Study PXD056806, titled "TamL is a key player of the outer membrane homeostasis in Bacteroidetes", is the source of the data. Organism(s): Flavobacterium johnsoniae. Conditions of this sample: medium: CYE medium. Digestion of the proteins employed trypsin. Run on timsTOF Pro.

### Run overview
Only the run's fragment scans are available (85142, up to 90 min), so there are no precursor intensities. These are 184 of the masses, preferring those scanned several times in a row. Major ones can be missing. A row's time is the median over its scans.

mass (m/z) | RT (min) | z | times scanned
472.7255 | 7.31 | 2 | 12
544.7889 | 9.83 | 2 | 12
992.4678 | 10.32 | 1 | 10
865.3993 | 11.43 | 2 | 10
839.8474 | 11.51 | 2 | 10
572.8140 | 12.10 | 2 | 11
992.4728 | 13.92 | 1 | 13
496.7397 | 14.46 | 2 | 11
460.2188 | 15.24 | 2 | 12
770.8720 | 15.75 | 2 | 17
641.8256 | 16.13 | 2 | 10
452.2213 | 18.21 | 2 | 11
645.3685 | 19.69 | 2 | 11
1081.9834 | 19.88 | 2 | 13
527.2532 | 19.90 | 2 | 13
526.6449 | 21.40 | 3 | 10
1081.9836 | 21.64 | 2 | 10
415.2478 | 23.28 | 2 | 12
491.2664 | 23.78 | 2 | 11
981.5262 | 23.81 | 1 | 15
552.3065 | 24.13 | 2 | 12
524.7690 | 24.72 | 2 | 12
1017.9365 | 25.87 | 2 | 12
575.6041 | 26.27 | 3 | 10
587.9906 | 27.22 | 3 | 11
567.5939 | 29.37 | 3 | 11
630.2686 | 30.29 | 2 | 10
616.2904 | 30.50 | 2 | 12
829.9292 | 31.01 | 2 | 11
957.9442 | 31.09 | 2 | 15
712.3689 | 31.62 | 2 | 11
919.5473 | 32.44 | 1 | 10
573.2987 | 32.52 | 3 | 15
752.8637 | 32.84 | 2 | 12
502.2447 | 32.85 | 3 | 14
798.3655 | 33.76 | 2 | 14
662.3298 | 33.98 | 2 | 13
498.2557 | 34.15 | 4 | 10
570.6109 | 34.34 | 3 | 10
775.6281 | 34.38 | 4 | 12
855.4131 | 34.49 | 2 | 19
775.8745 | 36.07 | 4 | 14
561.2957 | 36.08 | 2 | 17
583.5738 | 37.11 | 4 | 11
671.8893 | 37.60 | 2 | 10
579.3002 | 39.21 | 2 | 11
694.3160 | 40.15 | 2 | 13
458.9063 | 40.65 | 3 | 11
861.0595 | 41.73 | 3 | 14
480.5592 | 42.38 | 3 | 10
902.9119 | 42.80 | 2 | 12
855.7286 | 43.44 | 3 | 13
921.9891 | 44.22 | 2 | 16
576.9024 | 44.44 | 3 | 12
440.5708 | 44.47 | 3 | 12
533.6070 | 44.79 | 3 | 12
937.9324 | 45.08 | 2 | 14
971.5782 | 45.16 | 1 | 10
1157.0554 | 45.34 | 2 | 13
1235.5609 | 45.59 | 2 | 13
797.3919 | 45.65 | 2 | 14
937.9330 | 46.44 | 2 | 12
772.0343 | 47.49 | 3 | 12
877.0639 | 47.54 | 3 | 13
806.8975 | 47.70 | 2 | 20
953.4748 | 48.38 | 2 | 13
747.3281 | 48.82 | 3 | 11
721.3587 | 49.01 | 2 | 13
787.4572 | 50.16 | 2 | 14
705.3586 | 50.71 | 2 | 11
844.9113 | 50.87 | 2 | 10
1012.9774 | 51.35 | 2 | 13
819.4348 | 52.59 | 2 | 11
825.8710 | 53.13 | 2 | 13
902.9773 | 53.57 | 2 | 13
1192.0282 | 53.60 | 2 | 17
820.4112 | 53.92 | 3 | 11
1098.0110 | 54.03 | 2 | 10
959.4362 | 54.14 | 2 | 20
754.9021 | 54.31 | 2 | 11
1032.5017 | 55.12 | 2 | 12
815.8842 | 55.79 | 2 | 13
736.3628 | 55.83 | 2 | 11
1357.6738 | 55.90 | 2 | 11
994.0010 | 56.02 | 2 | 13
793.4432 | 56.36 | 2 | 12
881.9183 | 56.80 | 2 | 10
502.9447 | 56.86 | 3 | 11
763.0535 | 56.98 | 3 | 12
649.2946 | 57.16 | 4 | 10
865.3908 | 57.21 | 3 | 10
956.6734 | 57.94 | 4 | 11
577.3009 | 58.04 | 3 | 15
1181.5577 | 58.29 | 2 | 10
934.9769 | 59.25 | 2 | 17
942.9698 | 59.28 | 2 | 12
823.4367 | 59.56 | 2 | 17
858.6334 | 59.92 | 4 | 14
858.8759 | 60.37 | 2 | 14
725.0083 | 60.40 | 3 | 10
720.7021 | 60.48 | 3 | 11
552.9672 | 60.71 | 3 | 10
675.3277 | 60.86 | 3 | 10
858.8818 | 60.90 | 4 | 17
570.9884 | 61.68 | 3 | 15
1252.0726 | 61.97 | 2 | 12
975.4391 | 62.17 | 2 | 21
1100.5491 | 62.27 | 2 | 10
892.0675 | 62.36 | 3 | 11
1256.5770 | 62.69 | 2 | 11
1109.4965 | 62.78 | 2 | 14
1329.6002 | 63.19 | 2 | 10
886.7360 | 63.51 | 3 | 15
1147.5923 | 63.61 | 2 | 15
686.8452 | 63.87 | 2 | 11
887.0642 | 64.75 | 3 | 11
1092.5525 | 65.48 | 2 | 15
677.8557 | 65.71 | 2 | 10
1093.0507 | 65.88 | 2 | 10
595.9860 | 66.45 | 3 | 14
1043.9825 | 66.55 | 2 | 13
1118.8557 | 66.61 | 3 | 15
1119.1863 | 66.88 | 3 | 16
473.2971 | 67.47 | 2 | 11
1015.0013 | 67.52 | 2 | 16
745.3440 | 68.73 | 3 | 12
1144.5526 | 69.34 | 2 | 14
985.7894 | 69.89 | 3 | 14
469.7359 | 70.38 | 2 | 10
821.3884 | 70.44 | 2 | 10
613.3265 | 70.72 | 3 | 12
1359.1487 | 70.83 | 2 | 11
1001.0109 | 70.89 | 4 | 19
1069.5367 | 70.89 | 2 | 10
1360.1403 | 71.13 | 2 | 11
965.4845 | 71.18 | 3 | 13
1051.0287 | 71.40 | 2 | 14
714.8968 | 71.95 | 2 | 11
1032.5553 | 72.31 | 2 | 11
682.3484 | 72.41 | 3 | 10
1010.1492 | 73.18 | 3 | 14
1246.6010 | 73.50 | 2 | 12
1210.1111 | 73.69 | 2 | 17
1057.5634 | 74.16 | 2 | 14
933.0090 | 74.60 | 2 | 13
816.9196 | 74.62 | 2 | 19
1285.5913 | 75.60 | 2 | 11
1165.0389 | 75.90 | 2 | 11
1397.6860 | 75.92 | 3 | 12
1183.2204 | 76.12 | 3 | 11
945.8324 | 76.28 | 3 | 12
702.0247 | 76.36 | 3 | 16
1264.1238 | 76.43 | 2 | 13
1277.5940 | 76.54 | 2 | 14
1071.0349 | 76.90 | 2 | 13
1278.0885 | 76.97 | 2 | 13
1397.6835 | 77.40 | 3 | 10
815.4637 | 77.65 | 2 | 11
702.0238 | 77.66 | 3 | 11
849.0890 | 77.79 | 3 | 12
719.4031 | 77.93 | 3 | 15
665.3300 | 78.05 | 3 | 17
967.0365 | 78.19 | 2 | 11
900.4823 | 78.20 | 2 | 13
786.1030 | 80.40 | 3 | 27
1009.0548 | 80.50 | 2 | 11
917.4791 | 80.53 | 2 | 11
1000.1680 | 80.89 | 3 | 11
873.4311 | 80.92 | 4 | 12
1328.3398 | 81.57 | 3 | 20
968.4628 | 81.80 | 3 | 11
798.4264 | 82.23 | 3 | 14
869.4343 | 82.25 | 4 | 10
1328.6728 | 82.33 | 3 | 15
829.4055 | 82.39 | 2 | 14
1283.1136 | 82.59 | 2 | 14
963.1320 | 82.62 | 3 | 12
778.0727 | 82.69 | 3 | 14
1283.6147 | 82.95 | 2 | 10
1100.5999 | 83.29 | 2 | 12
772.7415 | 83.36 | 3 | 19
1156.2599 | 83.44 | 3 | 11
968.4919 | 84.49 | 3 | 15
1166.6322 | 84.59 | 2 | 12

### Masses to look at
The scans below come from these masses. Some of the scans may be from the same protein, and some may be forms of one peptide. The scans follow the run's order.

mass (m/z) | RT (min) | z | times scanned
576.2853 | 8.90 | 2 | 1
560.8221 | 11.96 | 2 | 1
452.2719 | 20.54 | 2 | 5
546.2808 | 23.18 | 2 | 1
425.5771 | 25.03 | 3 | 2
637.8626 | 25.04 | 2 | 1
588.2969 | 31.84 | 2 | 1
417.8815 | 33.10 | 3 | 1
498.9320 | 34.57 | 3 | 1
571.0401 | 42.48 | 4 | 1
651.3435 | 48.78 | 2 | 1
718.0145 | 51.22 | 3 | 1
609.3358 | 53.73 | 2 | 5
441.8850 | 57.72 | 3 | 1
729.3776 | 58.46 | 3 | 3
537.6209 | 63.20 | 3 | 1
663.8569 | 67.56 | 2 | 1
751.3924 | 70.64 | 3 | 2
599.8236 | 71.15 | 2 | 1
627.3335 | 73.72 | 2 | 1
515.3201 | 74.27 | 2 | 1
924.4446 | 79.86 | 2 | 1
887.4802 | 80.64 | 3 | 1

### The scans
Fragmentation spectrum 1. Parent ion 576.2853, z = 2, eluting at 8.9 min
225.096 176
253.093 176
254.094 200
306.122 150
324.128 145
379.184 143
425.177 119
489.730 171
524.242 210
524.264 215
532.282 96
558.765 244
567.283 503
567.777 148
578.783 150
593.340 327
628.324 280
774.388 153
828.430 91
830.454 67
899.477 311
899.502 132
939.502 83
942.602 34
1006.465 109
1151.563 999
Labelled peaks: {"y5": 628.324, "y7 +TV": 828.430, "y8 +A": 899.477, "b2 +DH": 253.093, "b3 +A": 324.128, "b4 +T": 425.177, "b5 +V": 524.242, "b7 +LH": 774.388, "b3-H2O": 306.122, "a2": 225.096, "prec-H2O²⁺": 567.283, "prec-NH3²⁺": 567.777, "prec": 1151.563}
Peptide call: DHATVLHAC[Carbamidomethyl]K (near certain, 99%)
Protein: Chromosomal replication initiator protein DnaA (dnaA, A0A1J7BZ45)

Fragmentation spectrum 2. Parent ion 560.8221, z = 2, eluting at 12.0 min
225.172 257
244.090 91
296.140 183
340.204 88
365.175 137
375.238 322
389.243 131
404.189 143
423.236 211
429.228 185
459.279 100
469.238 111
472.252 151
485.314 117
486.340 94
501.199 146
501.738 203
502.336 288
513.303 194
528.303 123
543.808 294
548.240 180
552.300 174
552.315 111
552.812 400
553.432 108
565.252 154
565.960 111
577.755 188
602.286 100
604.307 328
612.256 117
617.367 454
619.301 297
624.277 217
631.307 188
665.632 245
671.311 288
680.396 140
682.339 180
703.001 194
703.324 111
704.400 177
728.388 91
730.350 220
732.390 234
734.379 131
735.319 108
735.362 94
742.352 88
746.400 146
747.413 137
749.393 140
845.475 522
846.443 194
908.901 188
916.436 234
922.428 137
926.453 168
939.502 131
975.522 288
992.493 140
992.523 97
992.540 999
Labelled peaks: {"y3 +NKK": 389.243, "y4 +I": 502.336, "y5 +D": 617.367, "y6 +E": 746.400, "y7 +V": 845.475, "y7²⁺": 423.236, "y8 +F": 992.540, "b3 +KFV": 375.238, "b5 +ED": 619.301, "b6 +I": 732.390, "b7 +N": 846.443, "y4-NH3": 485.314, "y6-H2O": 728.388, "y8-NH3": 975.522, "b5-NH3": 602.286, "a6": 704.400, "prec-NH3²⁺": 552.315}
Peptide call: KFVEDINKK (near certain, 99%)
Protein: Chromosomal replication initiator protein DnaA (dnaA, A0A1J7BZ45)

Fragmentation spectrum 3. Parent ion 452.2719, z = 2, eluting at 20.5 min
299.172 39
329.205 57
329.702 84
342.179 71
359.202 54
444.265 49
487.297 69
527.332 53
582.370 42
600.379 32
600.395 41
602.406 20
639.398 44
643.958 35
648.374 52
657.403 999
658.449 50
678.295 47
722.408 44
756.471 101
Labelled peaks: {"y3 +PSR": 359.202, "y4 +K": 487.297, "y5 +L": 600.379, "y6 +G": 657.403, "y6²⁺": 329.205, "y7 +V": 756.471, "y3-NH3": 342.179, "y5-H2O": 582.370, "y6-H2O": 639.398, "b5-H2O": 527.332}
Peptide call: FVGLKPSR (near certain, 99%)
Protein: Putative N6-adenine-specific DNA methylase (SAMN05444388_105241, A0A1M7BIS7)

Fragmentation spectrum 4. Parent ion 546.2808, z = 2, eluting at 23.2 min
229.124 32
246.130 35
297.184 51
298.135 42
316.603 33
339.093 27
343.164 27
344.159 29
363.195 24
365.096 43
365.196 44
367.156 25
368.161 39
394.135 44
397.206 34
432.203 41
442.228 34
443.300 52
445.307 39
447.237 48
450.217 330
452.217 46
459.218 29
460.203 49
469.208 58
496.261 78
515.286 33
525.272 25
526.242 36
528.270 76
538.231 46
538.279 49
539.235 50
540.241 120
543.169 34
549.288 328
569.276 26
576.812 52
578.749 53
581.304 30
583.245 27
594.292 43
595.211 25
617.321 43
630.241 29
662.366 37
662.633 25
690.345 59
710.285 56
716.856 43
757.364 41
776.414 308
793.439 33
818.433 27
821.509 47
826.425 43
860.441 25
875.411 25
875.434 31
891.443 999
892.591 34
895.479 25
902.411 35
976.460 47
Labelled peaks: {"y4": 450.217, "y5 +V": 549.288, "y6 +L": 662.366, "y7 +N": 776.414, "y8 +D": 891.443, "y4-H2O": 432.203, "b3-H2O": 298.135, "b5-H2O": 525.272, "int(DNL)": 343.164, "int(VDNL)": 442.228}
Peptide call: TVDNLVSTDK (near certain, 99%)
Protein: Chromosomal replication initiator protein DnaA (dnaA, A0A1J7BZ45)

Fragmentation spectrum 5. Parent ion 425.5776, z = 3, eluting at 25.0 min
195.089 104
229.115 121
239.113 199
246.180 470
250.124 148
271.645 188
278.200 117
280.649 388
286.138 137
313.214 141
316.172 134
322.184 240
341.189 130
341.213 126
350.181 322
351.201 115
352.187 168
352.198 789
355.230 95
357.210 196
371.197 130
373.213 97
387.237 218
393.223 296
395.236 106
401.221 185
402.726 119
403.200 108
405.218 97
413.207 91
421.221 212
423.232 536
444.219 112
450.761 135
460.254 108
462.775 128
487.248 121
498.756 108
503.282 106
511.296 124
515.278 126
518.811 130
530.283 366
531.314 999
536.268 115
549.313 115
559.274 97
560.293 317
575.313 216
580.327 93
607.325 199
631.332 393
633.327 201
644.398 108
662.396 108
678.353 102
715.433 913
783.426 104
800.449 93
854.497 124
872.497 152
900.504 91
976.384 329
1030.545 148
Labelled peaks: {"y2 +VK": 246.180, "y5 +GVE": 531.314, "y6 +I": 644.398, "y7 +A": 715.433, "y10²⁺ +LAH": 518.811, "b2 +TH": 239.113, "b3 +L": 352.198, "b4 +A": 423.232, "b5 +H": 560.293, "b5²⁺": 280.649, "b6 +A": 631.332, "b6²⁺": 316.172, "b8²⁺ +IG": 401.221, "b9 +V": 900.504, "b9²⁺": 450.761, "b10²⁺ +E": 515.278, "y3-H2O": 357.210, "b4-H2O": 405.218, "b5-H2O²⁺": 271.645, "b8-H2O": 783.426, "a4": 395.236, "int(GVE)": 286.138, "int(LAHA)": 393.223}
Peptide call: THLAHAIGVEVK (near certain, 99%)
Protein: Chromosomal replication initiator protein DnaA (dnaA, A0A1J7BZ45)

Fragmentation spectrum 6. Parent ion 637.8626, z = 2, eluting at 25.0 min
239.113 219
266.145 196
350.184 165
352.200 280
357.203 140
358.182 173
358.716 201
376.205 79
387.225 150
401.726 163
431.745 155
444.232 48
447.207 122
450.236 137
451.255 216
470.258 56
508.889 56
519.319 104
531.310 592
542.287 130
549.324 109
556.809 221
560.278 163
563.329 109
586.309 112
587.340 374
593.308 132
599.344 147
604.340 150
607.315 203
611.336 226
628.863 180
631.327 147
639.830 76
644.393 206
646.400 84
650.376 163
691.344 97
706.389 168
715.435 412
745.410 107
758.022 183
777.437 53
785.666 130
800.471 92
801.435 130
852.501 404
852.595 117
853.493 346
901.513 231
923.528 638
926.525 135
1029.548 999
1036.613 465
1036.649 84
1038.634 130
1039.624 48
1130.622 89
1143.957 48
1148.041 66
The same neutral mass as scan 5, in a different charge state and at about the same time. The peaks in common include scan 5's b2, b3, b6, y5, y6 and y7.
Labelled peaks: {"y5": 531.310, "y6 +I": 644.393, "y7 +A": 715.435, "y8 +H": 852.501, "y9 +A": 923.528, "y10 +L": 1036.613, "y11²⁺ +H": 587.340, "b2 +TH": 239.113, "b3 +L": 352.200, "b6 +AHA": 631.327, "b8 +IG": 801.435, "b10 +VE": 1029.548, "b5-H2O": 542.287, "prec-H2O²⁺": 628.863}
Peptide call: THLAHAIGVEVK (near certain, 99%)
Protein: Chromosomal replication initiator protein DnaA (dnaA, A0A1J7BZ45)

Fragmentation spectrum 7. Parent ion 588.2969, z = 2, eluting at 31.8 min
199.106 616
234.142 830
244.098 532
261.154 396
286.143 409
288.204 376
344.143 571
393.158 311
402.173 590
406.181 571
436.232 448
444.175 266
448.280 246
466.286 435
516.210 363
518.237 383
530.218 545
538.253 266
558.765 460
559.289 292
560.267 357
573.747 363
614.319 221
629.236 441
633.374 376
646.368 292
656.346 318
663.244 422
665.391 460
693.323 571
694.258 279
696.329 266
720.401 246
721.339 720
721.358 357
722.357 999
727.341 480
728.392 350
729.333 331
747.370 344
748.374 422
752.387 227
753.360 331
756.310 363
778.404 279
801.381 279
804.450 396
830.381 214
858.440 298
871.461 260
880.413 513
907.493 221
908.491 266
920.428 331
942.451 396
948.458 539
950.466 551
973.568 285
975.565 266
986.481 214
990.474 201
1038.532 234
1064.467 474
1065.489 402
Labelled peaks: {"y2 +SK": 234.142, "y4 +TI": 448.280, "y6 +PT": 646.368, "y8 +FN": 907.493, "y9 +M": 1038.532, "b4": 530.218, "b8": 942.451, "b7-H2O²⁺": 406.181}
Peptide call: HMFNPTTISK (very likely, 90%)
Protein: Glutamate synthase [NADPH] large chain (SAMN05444388_106100, A0A1M5PZL2)

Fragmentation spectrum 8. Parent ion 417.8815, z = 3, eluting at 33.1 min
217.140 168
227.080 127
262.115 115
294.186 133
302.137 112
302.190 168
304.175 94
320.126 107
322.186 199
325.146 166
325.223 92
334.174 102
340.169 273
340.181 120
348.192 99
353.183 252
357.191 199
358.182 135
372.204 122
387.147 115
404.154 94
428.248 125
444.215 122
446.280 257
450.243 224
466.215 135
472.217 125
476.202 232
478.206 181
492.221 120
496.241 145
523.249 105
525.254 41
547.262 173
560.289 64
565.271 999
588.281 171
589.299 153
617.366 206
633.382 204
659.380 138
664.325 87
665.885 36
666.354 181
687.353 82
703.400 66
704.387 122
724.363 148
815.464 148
Labelled peaks: {"y2 +FR": 322.186, "y3 +Q": 450.243, "y4 +D": 565.271, "b3 +C[Carbamidomethyl]KD": 404.154, "b5 +AI": 588.281, "b6 +V": 687.353, "y2-H2O": 304.175, "y4-H2O": 547.262, "int(KDAI)": 428.248}
Peptide call: C[Carbamidomethyl]KDAIVDQFR (very likely, 90%)
Protein: Putative N6-adenine-specific DNA methylase (SAMN05444388_105241, A0A1M7BIS7)

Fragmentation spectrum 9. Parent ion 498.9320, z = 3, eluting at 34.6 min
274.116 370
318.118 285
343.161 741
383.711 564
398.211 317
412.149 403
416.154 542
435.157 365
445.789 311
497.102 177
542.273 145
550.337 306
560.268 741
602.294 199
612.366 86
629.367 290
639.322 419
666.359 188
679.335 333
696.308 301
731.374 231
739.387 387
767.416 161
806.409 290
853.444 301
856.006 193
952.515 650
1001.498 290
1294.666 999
Compared with scan 4, the neutral mass is about 403.23 Da heavier. Moved by the same mass: that scan's y4 to 853.444 (y7 here), y5 to 952.515 (y8 here), y8 to 1294.666 (y11 here).
Labelled peaks: {"y4": 550.337, "y6²⁺ +TD": 383.711, "y7 +S": 853.444, "y8 +V": 952.515, "y11 +DNL": 1294.666, "y11-NH3²⁺": 639.322, "int(DNL)": 343.161}
Peptide call: TVDNLVSTDKQFK (very likely, 90%)
Protein: Chromosomal replication initiator protein DnaA (dnaA, A0A1J7BZ45)

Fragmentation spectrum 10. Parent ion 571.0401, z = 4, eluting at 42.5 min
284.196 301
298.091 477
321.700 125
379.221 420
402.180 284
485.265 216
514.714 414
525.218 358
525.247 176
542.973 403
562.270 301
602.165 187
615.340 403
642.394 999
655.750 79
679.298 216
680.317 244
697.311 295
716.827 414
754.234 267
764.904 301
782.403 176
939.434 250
Labelled peaks: {"y5": 642.394, "y5²⁺": 321.700, "y6²⁺ +D": 379.221, "b6": 697.311, "b6-H2O": 679.298}
Peptide call: AC[Carbamidomethyl]HLNTC[Carbamidomethyl]PVGIATQDPELRK isolated at M+1 (toss-up, 60%)
Protein: Glutamate synthase [NADPH] large chain (SAMN05444388_106100, A0A1M5PZL2), if the peptide is right

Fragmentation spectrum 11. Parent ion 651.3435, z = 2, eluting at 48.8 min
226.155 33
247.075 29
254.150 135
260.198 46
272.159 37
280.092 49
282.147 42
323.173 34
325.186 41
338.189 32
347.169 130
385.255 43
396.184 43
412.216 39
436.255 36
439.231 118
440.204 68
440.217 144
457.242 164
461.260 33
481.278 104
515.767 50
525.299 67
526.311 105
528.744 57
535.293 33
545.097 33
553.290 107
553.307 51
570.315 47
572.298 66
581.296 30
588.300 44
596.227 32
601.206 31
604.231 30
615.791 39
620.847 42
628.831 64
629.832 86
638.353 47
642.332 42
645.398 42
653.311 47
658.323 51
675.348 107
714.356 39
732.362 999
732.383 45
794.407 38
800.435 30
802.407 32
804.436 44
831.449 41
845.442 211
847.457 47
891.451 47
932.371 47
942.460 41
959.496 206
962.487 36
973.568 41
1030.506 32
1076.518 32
Labelled peaks: {"y3 +GDR": 347.169, "y5 +QI": 588.300, "y6 +S": 675.348, "y7 +G": 732.362, "y8 +I": 845.442, "y9 +N": 959.496, "y10²⁺ +A": 515.767, "y11²⁺ +L": 572.298, "b3 +ASL": 272.159, "b5 +AN": 457.242, "b6 +I": 570.315, "y6-NH3": 658.323, "y7-H2O": 714.356, "y9-NH3": 942.460, "b3-H2O": 254.150, "b4-H2O": 325.186, "b5-H2O": 439.231, "b5-NH3": 440.217, "b6-NH3": 553.290, "prec-H2O²⁺": 642.332}
Peptide call: ASLANIGSQIGDR (near certain, 99%)
Protein: Chromosomal replication initiator protein DnaA (dnaA, A0A1J7BZ45)

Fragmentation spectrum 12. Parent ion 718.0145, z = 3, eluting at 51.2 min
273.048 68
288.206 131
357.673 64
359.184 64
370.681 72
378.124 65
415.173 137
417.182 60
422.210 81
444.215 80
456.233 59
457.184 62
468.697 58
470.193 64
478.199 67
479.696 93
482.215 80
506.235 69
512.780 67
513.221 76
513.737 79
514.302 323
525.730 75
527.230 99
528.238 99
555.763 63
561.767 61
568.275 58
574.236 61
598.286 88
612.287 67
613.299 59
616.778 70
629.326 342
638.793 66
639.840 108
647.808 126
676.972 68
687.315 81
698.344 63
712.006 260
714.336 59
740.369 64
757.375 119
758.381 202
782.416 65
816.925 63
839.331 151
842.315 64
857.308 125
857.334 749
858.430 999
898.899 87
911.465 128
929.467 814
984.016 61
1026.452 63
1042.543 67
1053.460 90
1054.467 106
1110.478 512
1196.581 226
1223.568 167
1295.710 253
Labelled peaks: {"y2 +LR": 288.206, "y4 +PE": 514.302, "y5 +D": 629.326, "y6 +Q": 757.375, "y7 +T": 858.430, "y8 +A": 929.467, "y9 +I": 1042.543, "y12 +PVG": 1295.710, "b4": 482.215, "b7 +NTC[Carbamidomethyl]": 857.334, "b9 +PV": 1053.460, "b9²⁺": 527.230, "b10 +G": 1110.478, "b11 +I": 1223.568, "b11²⁺": 612.287, "b12²⁺ +A": 647.808, "y6-NH3": 740.369, "y6-NH3²⁺": 370.681, "y8-H2O": 911.465, "y8-H2O²⁺": 456.233, "y9-H2O²⁺": 512.780, "y12-NH3²⁺": 639.840, "b7-H2O": 839.331, "b8-H2O²⁺": 468.697, "b12-H2O²⁺": 638.793, "prec-H2O³⁺": 712.006, "b9 M+1": 1054.467}
Peptide call: AC[Carbamidomethyl]HLNTC[Carbamidomethyl]PVGIATQDPELR (near certain, 99%)
Protein: Glutamate synthase [NADPH] large chain (SAMN05444388_106100, A0A1M5PZL2)

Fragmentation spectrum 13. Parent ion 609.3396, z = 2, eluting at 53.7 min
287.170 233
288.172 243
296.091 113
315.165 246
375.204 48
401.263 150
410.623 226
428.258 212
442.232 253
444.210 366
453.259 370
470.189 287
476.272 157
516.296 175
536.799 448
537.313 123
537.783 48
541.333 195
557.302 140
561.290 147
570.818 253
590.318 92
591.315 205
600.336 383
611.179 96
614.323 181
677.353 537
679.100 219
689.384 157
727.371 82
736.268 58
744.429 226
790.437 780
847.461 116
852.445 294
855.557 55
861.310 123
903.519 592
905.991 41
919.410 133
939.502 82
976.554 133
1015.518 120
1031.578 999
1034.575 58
Labelled peaks: {"y4": 476.272, "y5 +N": 590.318, "y6 +S": 677.353, "y7 +L": 790.437, "y8 +I": 903.519, "y10 +GA": 1031.578, "y10²⁺": 516.296, "b4": 315.165, "b5 +I": 428.258, "b6 +L": 541.333, "y11-NH3²⁺": 557.302, "prec-H2O²⁺": 600.336, "int(LSNE)": 444.210}
Peptide call: SVGAILSNEISK (near certain, 99%)
Protein: Glutamate synthase [NADPH] large chain (SAMN05444388_106100, A0A1M5PZL2)

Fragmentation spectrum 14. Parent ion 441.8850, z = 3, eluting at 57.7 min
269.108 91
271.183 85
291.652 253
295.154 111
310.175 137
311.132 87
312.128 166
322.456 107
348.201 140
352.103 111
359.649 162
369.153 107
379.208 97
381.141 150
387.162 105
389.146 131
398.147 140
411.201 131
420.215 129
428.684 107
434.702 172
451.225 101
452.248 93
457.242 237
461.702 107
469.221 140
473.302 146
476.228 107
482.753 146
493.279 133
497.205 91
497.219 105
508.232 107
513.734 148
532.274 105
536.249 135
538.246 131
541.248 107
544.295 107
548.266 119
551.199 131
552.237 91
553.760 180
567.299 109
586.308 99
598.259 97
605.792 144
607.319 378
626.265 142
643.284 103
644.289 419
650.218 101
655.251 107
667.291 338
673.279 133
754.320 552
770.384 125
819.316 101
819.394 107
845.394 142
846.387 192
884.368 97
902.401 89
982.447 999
Labelled peaks: {"y2 +YK": 310.175, "y3 +F": 457.242, "y6 +MEQ": 845.394, "y7 +H": 982.447, "y8²⁺ +I": 548.266, "y9²⁺ +D": 605.792}
Peptide call: LDIHMEQFYK (near certain, 99%)
Protein: Putative N6-adenine-specific DNA methylase (SAMN05444388_105241, A0A1M7BIS7)

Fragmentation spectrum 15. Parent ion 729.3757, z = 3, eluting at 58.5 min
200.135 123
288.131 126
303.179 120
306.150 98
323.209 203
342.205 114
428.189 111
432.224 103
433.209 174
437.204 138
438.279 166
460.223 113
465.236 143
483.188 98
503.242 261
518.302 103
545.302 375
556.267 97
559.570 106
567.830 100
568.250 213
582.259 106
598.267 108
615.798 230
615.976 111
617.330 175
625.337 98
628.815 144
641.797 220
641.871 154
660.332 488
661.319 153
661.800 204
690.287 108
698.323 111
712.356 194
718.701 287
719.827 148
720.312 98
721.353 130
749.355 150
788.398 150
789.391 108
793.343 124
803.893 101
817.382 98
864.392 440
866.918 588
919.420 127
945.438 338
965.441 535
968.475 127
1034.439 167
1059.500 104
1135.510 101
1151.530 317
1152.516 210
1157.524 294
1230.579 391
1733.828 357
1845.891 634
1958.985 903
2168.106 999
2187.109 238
Labelled peaks: {"y2 +QR": 303.179, "y3 +E": 432.224, "y4 +I": 545.302, "y5 +D": 660.332, "y6 +Q": 788.398, "y7 +M": 919.420, "y7²⁺": 460.223, "y8 +D": 1034.439, "y10 +PV": 1230.579, "y10²⁺": 615.798, "y15²⁺": 866.918, "y16 +L": 1845.891, "y16³⁺": 615.976, "y17 +I": 1958.985, "b3-H2O": 323.209, "b10-H2O²⁺": 518.302, "b11-H2O²⁺": 567.830, "b12-H2O²⁺": 625.337, "a2": 200.135}
Peptide call: QVILTSDKAPVDMQDIEQR (near certain, 99%)
Protein: Chromosomal replication initiator protein DnaA (dnaA, A0A1J7BZ45)

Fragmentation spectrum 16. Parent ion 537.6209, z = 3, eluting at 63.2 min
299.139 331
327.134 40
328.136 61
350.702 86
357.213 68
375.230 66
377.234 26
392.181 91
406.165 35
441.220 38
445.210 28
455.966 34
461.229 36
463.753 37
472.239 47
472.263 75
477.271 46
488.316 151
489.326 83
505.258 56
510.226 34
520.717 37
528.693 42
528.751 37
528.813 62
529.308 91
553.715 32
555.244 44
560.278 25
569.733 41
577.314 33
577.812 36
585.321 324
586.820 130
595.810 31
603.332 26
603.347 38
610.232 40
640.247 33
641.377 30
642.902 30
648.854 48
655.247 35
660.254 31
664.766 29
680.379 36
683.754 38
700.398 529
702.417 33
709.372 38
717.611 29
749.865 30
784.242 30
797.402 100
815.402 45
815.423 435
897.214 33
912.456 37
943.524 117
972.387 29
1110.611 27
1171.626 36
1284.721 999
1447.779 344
Labelled peaks: {"y3 +VTR": 375.230, "y4 +L": 488.316, "y5 +D": 603.347, "y6 +P": 700.398, "y6²⁺": 350.702, "y7 +D": 815.423, "y8 +K": 943.524, "y8²⁺": 472.263, "y9²⁺ +L": 528.813, "y10 +D": 1171.626, "y11 +I": 1284.721, "y12 +Y": 1447.779, "b2 +YY": 327.134, "b4 +ID": 555.244, "y7-H2O": 797.402, "y8-NH3²⁺": 463.753, "y10-H2O²⁺": 577.314, "y10-NH3²⁺": 577.812, "a2": 299.139, "int(DLK)": 357.213, "int(YID)": 392.181, "int(DLKD)": 472.239}
Peptide call: YYIDLKDPDLVTR (near certain, 99%)
Protein: Glutamate synthase [NADPH] large chain (SAMN05444388_106100, A0A1M5PZL2)

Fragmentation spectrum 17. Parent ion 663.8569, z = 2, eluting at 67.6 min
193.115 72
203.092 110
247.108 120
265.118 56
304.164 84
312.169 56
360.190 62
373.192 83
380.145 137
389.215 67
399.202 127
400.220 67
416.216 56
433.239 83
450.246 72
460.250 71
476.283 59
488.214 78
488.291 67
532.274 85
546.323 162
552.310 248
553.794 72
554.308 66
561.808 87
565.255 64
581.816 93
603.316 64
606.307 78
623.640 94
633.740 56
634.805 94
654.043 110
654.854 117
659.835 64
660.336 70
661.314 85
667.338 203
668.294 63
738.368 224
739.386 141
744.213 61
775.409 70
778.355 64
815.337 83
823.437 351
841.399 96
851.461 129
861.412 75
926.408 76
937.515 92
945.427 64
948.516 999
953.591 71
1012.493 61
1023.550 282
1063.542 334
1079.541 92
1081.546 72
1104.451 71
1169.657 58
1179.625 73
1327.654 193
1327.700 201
Labelled peaks: {"y4": 433.239, "y5 +L": 546.323, "y7 +NY": 823.437, "y9 +SI": 1023.550, "y10²⁺ +V": 561.808, "y11 +G": 1179.625, "b3 +FGV": 304.164, "y4-NH3": 416.216, "y8-NH3²⁺": 460.250, "y11-NH3²⁺": 581.816, "b4-H2O": 373.192, "prec-H2O²⁺": 654.854, "int(LTNA)": 400.220}
Peptide call: FGVSINYLTNAK (near certain, 99%)
Protein: Glutamate synthase [NADPH] large chain (SAMN05444388_106100, A0A1M5PZL2)
Looks chimeric with: YTDPIADYLTR, 2+, precursor 664.33. Ions: b2 265.118, b3 380.145, y4 552.310, b6 661.314, y5 667.338, y7 851.461, y8 948.516, y9 1063.542

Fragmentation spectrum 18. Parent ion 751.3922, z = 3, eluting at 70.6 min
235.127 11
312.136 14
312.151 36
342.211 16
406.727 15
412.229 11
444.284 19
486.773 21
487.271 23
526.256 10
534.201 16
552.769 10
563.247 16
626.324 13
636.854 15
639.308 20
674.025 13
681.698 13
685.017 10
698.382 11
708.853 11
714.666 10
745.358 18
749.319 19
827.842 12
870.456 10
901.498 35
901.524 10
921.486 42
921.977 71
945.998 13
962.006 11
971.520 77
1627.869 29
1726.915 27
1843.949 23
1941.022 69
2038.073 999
Labelled peaks: {"y4": 444.284, "y8": 901.498, "y9²⁺ +A": 486.773, "y15": 1627.869, "y16 +V": 1726.915, "y17²⁺ +D": 921.486, "y18 +V": 1941.022, "y19 +P": 2038.073, "b3 +DVP": 312.151, "b5 +VD": 526.256, "y6-H2O²⁺": 342.211, "y7-H2O²⁺": 406.727, "y18-H2O²⁺": 962.006, "y9²⁺ M+1": 487.271}
Peptide call: DVPVDVENLGEIAAEKEPTVK (very likely, 90%)
Protein: Glutamate synthase [NADPH] large chain (SAMN05444388_106100, A0A1M5PZL2)

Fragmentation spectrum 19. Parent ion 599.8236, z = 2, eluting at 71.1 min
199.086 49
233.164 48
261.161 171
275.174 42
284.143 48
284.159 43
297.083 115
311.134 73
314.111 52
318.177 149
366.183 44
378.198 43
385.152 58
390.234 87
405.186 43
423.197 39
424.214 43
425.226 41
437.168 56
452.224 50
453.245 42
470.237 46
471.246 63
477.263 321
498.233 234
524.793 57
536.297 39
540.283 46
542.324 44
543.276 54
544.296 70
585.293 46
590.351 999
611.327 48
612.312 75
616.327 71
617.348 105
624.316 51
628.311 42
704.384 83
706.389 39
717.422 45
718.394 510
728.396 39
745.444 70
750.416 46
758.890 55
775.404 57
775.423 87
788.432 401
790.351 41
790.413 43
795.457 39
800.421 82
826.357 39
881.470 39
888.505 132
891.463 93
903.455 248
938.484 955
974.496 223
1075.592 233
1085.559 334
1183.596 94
Labelled peaks: {"y5": 617.348, "y6 +T": 718.394, "y7 +Y": 881.470, "y8 +G": 938.484, "y9 +F": 1085.559, "y9²⁺": 543.276, "b2 +LF": 261.161, "b3 +G": 318.177, "a2": 233.164, "int(IEDL)": 471.246}
Peptide call: LFGYTIEDLK (near certain, 99%)
Protein: Glutamate synthase [NADPH] large chain (SAMN05444388_106100, A0A1M5PZL2)

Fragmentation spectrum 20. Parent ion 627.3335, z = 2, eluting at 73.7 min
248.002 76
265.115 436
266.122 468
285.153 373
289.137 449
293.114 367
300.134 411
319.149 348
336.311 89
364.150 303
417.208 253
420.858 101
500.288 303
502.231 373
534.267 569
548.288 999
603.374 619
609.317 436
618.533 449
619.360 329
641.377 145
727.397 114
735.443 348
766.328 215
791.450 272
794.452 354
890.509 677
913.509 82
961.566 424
Labelled peaks: {"y5": 603.374, "y7 +GM": 791.450, "y8 +V": 890.509, "y9 +A": 961.566, "b2 +EY": 293.114, "b3 +A": 364.150, "b5-H2O": 502.231, "a2": 265.115}
Peptide call: EYAVGMVFLPK (very likely, 90%)
Protein: Glutamate synthase [NADPH] large chain (SAMN05444388_106100, A0A1M5PZL2)

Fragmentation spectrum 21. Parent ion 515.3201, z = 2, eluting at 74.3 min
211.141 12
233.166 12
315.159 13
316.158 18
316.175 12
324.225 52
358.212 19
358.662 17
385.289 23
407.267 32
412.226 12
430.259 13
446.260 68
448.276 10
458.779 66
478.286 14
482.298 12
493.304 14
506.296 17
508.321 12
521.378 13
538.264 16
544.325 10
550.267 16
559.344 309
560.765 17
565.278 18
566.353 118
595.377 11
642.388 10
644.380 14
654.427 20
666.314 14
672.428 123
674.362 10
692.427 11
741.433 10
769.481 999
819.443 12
Labelled peaks: {"y4": 446.260, "y5 +I": 559.344, "y6 +I": 672.428, "y7 +P": 769.481, "y8²⁺ +F": 458.779, "b3 +LFP": 358.212, "a2": 233.166, "int(PII)": 324.225, "int(PIILE)": 566.353}
Peptide call: LFPIILEGK (near certain, 99%)
Protein: Glutamate synthase [NADPH] large chain (SAMN05444388_106100, A0A1M5PZL2)

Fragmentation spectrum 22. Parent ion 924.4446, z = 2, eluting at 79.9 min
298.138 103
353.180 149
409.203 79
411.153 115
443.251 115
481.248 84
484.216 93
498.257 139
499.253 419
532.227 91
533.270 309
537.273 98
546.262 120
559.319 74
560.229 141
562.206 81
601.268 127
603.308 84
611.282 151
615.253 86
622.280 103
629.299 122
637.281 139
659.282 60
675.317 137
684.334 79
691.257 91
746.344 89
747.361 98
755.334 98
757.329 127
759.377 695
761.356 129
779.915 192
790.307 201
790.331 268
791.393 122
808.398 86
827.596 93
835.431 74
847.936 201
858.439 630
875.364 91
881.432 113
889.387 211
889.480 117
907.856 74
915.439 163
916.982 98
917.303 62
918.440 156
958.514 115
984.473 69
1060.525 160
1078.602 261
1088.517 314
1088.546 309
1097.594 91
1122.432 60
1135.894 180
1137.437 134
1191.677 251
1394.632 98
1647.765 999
Labelled peaks: {"y4": 533.270, "y6 +PE": 759.377, "y7 +V": 858.439, "y9 +MV": 1088.546, "y14": 1647.765, "b5": 498.257, "b6 +M": 629.299, "prec-H2O²⁺": 915.439}
Peptide call: SLPEAMMMVVPEAWEK (very likely, 90%)
Protein: Glutamate synthase [NADPH] large chain (SAMN05444388_106100, A0A1M5PZL2)

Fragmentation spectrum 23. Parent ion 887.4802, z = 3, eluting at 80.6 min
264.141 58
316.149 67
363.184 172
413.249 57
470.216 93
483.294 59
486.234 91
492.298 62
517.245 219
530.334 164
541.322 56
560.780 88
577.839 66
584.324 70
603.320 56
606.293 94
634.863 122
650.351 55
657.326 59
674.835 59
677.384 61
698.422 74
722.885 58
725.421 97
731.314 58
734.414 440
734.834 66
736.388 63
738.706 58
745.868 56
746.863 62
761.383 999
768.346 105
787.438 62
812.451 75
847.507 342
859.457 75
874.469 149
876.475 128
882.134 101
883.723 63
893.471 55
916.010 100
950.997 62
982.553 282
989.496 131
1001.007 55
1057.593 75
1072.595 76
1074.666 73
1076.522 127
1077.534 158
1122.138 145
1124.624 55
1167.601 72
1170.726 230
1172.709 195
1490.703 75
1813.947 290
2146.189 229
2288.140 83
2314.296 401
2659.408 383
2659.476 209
Labelled peaks: {"y6": 530.334, "y8 +FG": 734.414, "y9 +I": 847.507, "y12 +PLL": 1170.726, "y19²⁺": 916.010, "y22²⁺ +ANK": 1072.595, "y23²⁺ +V": 1122.138, "y24 +A": 2314.296, "b6": 517.245, "b16": 1490.703, "b16²⁺": 745.868, "b19 +PLL": 1813.947, "b14-H2O²⁺": 606.293, "int(VANK)": 413.249}
Peptide call: SAGMAVANKPGGTSFNPLLIFGGVGLGK (very likely, 90%)
Protein: Chromosomal replication initiator protein DnaA (dnaA, A0A1J7BZ45)
Looks chimeric with: IALGQIESGIAGGVDSISDIPMAVSEK, 3+, precursor 886.46. Ions: b5 483.294, b7 725.421, y7 761.383, b8 812.451, y8 874.469, b10 982.553, y9 989.496

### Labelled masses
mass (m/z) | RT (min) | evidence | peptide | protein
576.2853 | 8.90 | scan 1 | DHATVLHAC[Carbamidomethyl]K | dnaA
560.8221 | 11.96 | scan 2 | KFVEDINKK | dnaA
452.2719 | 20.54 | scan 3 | FVGLKPSR | Putative N6-adenine-specific DNA methylase (A0A1M7BIS7)
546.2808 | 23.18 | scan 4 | TVDNLVSTDK | dnaA
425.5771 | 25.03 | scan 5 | THLAHAIGVEVK | dnaA
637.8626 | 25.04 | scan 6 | THLAHAIGVEVK | dnaA
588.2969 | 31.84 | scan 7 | HMFNPTTISK | Glutamate synthase [NADPH] large chain (A0A1M5PZL2)
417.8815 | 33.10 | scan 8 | C[Carbamidomethyl]KDAIVDQFR | Putative N6-adenine-specific DNA methylase (A0A1M7BIS7)
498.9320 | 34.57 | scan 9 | TVDNLVSTDKQFK | dnaA
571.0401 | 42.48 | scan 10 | AC[Carbamidomethyl]HLNTC[Carbamidomethyl]PVGIATQDPELRK isolated at M+1 (uncertain) | Glutamate synthase [NADPH] large chain (A0A1M5PZL2), if the peptide is right
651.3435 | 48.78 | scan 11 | ASLANIGSQIGDR | dnaA
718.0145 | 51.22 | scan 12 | AC[Carbamidomethyl]HLNTC[Carbamidomethyl]PVGIATQDPELR | Glutamate synthase [NADPH] large chain (A0A1M5PZL2)
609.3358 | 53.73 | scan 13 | SVGAILSNEISK | Glutamate synthase [NADPH] large chain (A0A1M5PZL2)
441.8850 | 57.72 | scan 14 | LDIHMEQFYK | Putative N6-adenine-specific DNA methylase (A0A1M7BIS7)
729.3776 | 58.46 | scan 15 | QVILTSDKAPVDMQDIEQR | dnaA
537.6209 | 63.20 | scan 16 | YYIDLKDPDLVTR | Glutamate synthase [NADPH] large chain (A0A1M5PZL2)
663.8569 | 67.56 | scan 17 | FGVSINYLTNAK | Glutamate synthase [NADPH] large chain (A0A1M5PZL2)
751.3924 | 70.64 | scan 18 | DVPVDVENLGEIAAEKEPTVK | Glutamate synthase [NADPH] large chain (A0A1M5PZL2)
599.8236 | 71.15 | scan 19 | LFGYTIEDLK | Glutamate synthase [NADPH] large chain (A0A1M5PZL2)
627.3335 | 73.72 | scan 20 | EYAVGMVFLPK | Glutamate synthase [NADPH] large chain (A0A1M5PZL2)
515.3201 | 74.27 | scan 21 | LFPIILEGK | Glutamate synthase [NADPH] large chain (A0A1M5PZL2)
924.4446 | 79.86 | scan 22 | SLPEAMMMVVPEAWEK | Glutamate synthase [NADPH] large chain (A0A1M5PZL2)
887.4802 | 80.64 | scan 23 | SAGMAVANKPGGTSFNPLLIFGGVGLGK | dnaA

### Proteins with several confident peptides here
- Scans 1, 2, 4, 5, 6, 9, 11, 15 and 23: 8 peptides of Chromosomal replication initiator protein DnaA (dnaA, A0A1J7BZ45). These scans cover residues 159-198, 271-289 and 428-472 of its 475 residues.
- Scans 3, 8 and 14: 3 peptides of Putative N6-adenine-specific DNA methylase (SAMN05444388_105241, A0A1M7BIS7). These scans cover residues 115-124, 313-322 and 349-356 of its 387 residues.
- Scans 7, 12, 13, 16, 17, 18, 19, 20, 21 and 22: 10 peptides of Glutamate synthase [NADPH] large chain (SAMN05444388_106100, A0A1M5PZL2). These scans cover residues 99-109, 137-157, 223-235, 295-303, 322-337, 482-491, 823-832, 951-962, 1143-1161 and 1279-1290 of its 1519 residues. Scan 10 may belong here too.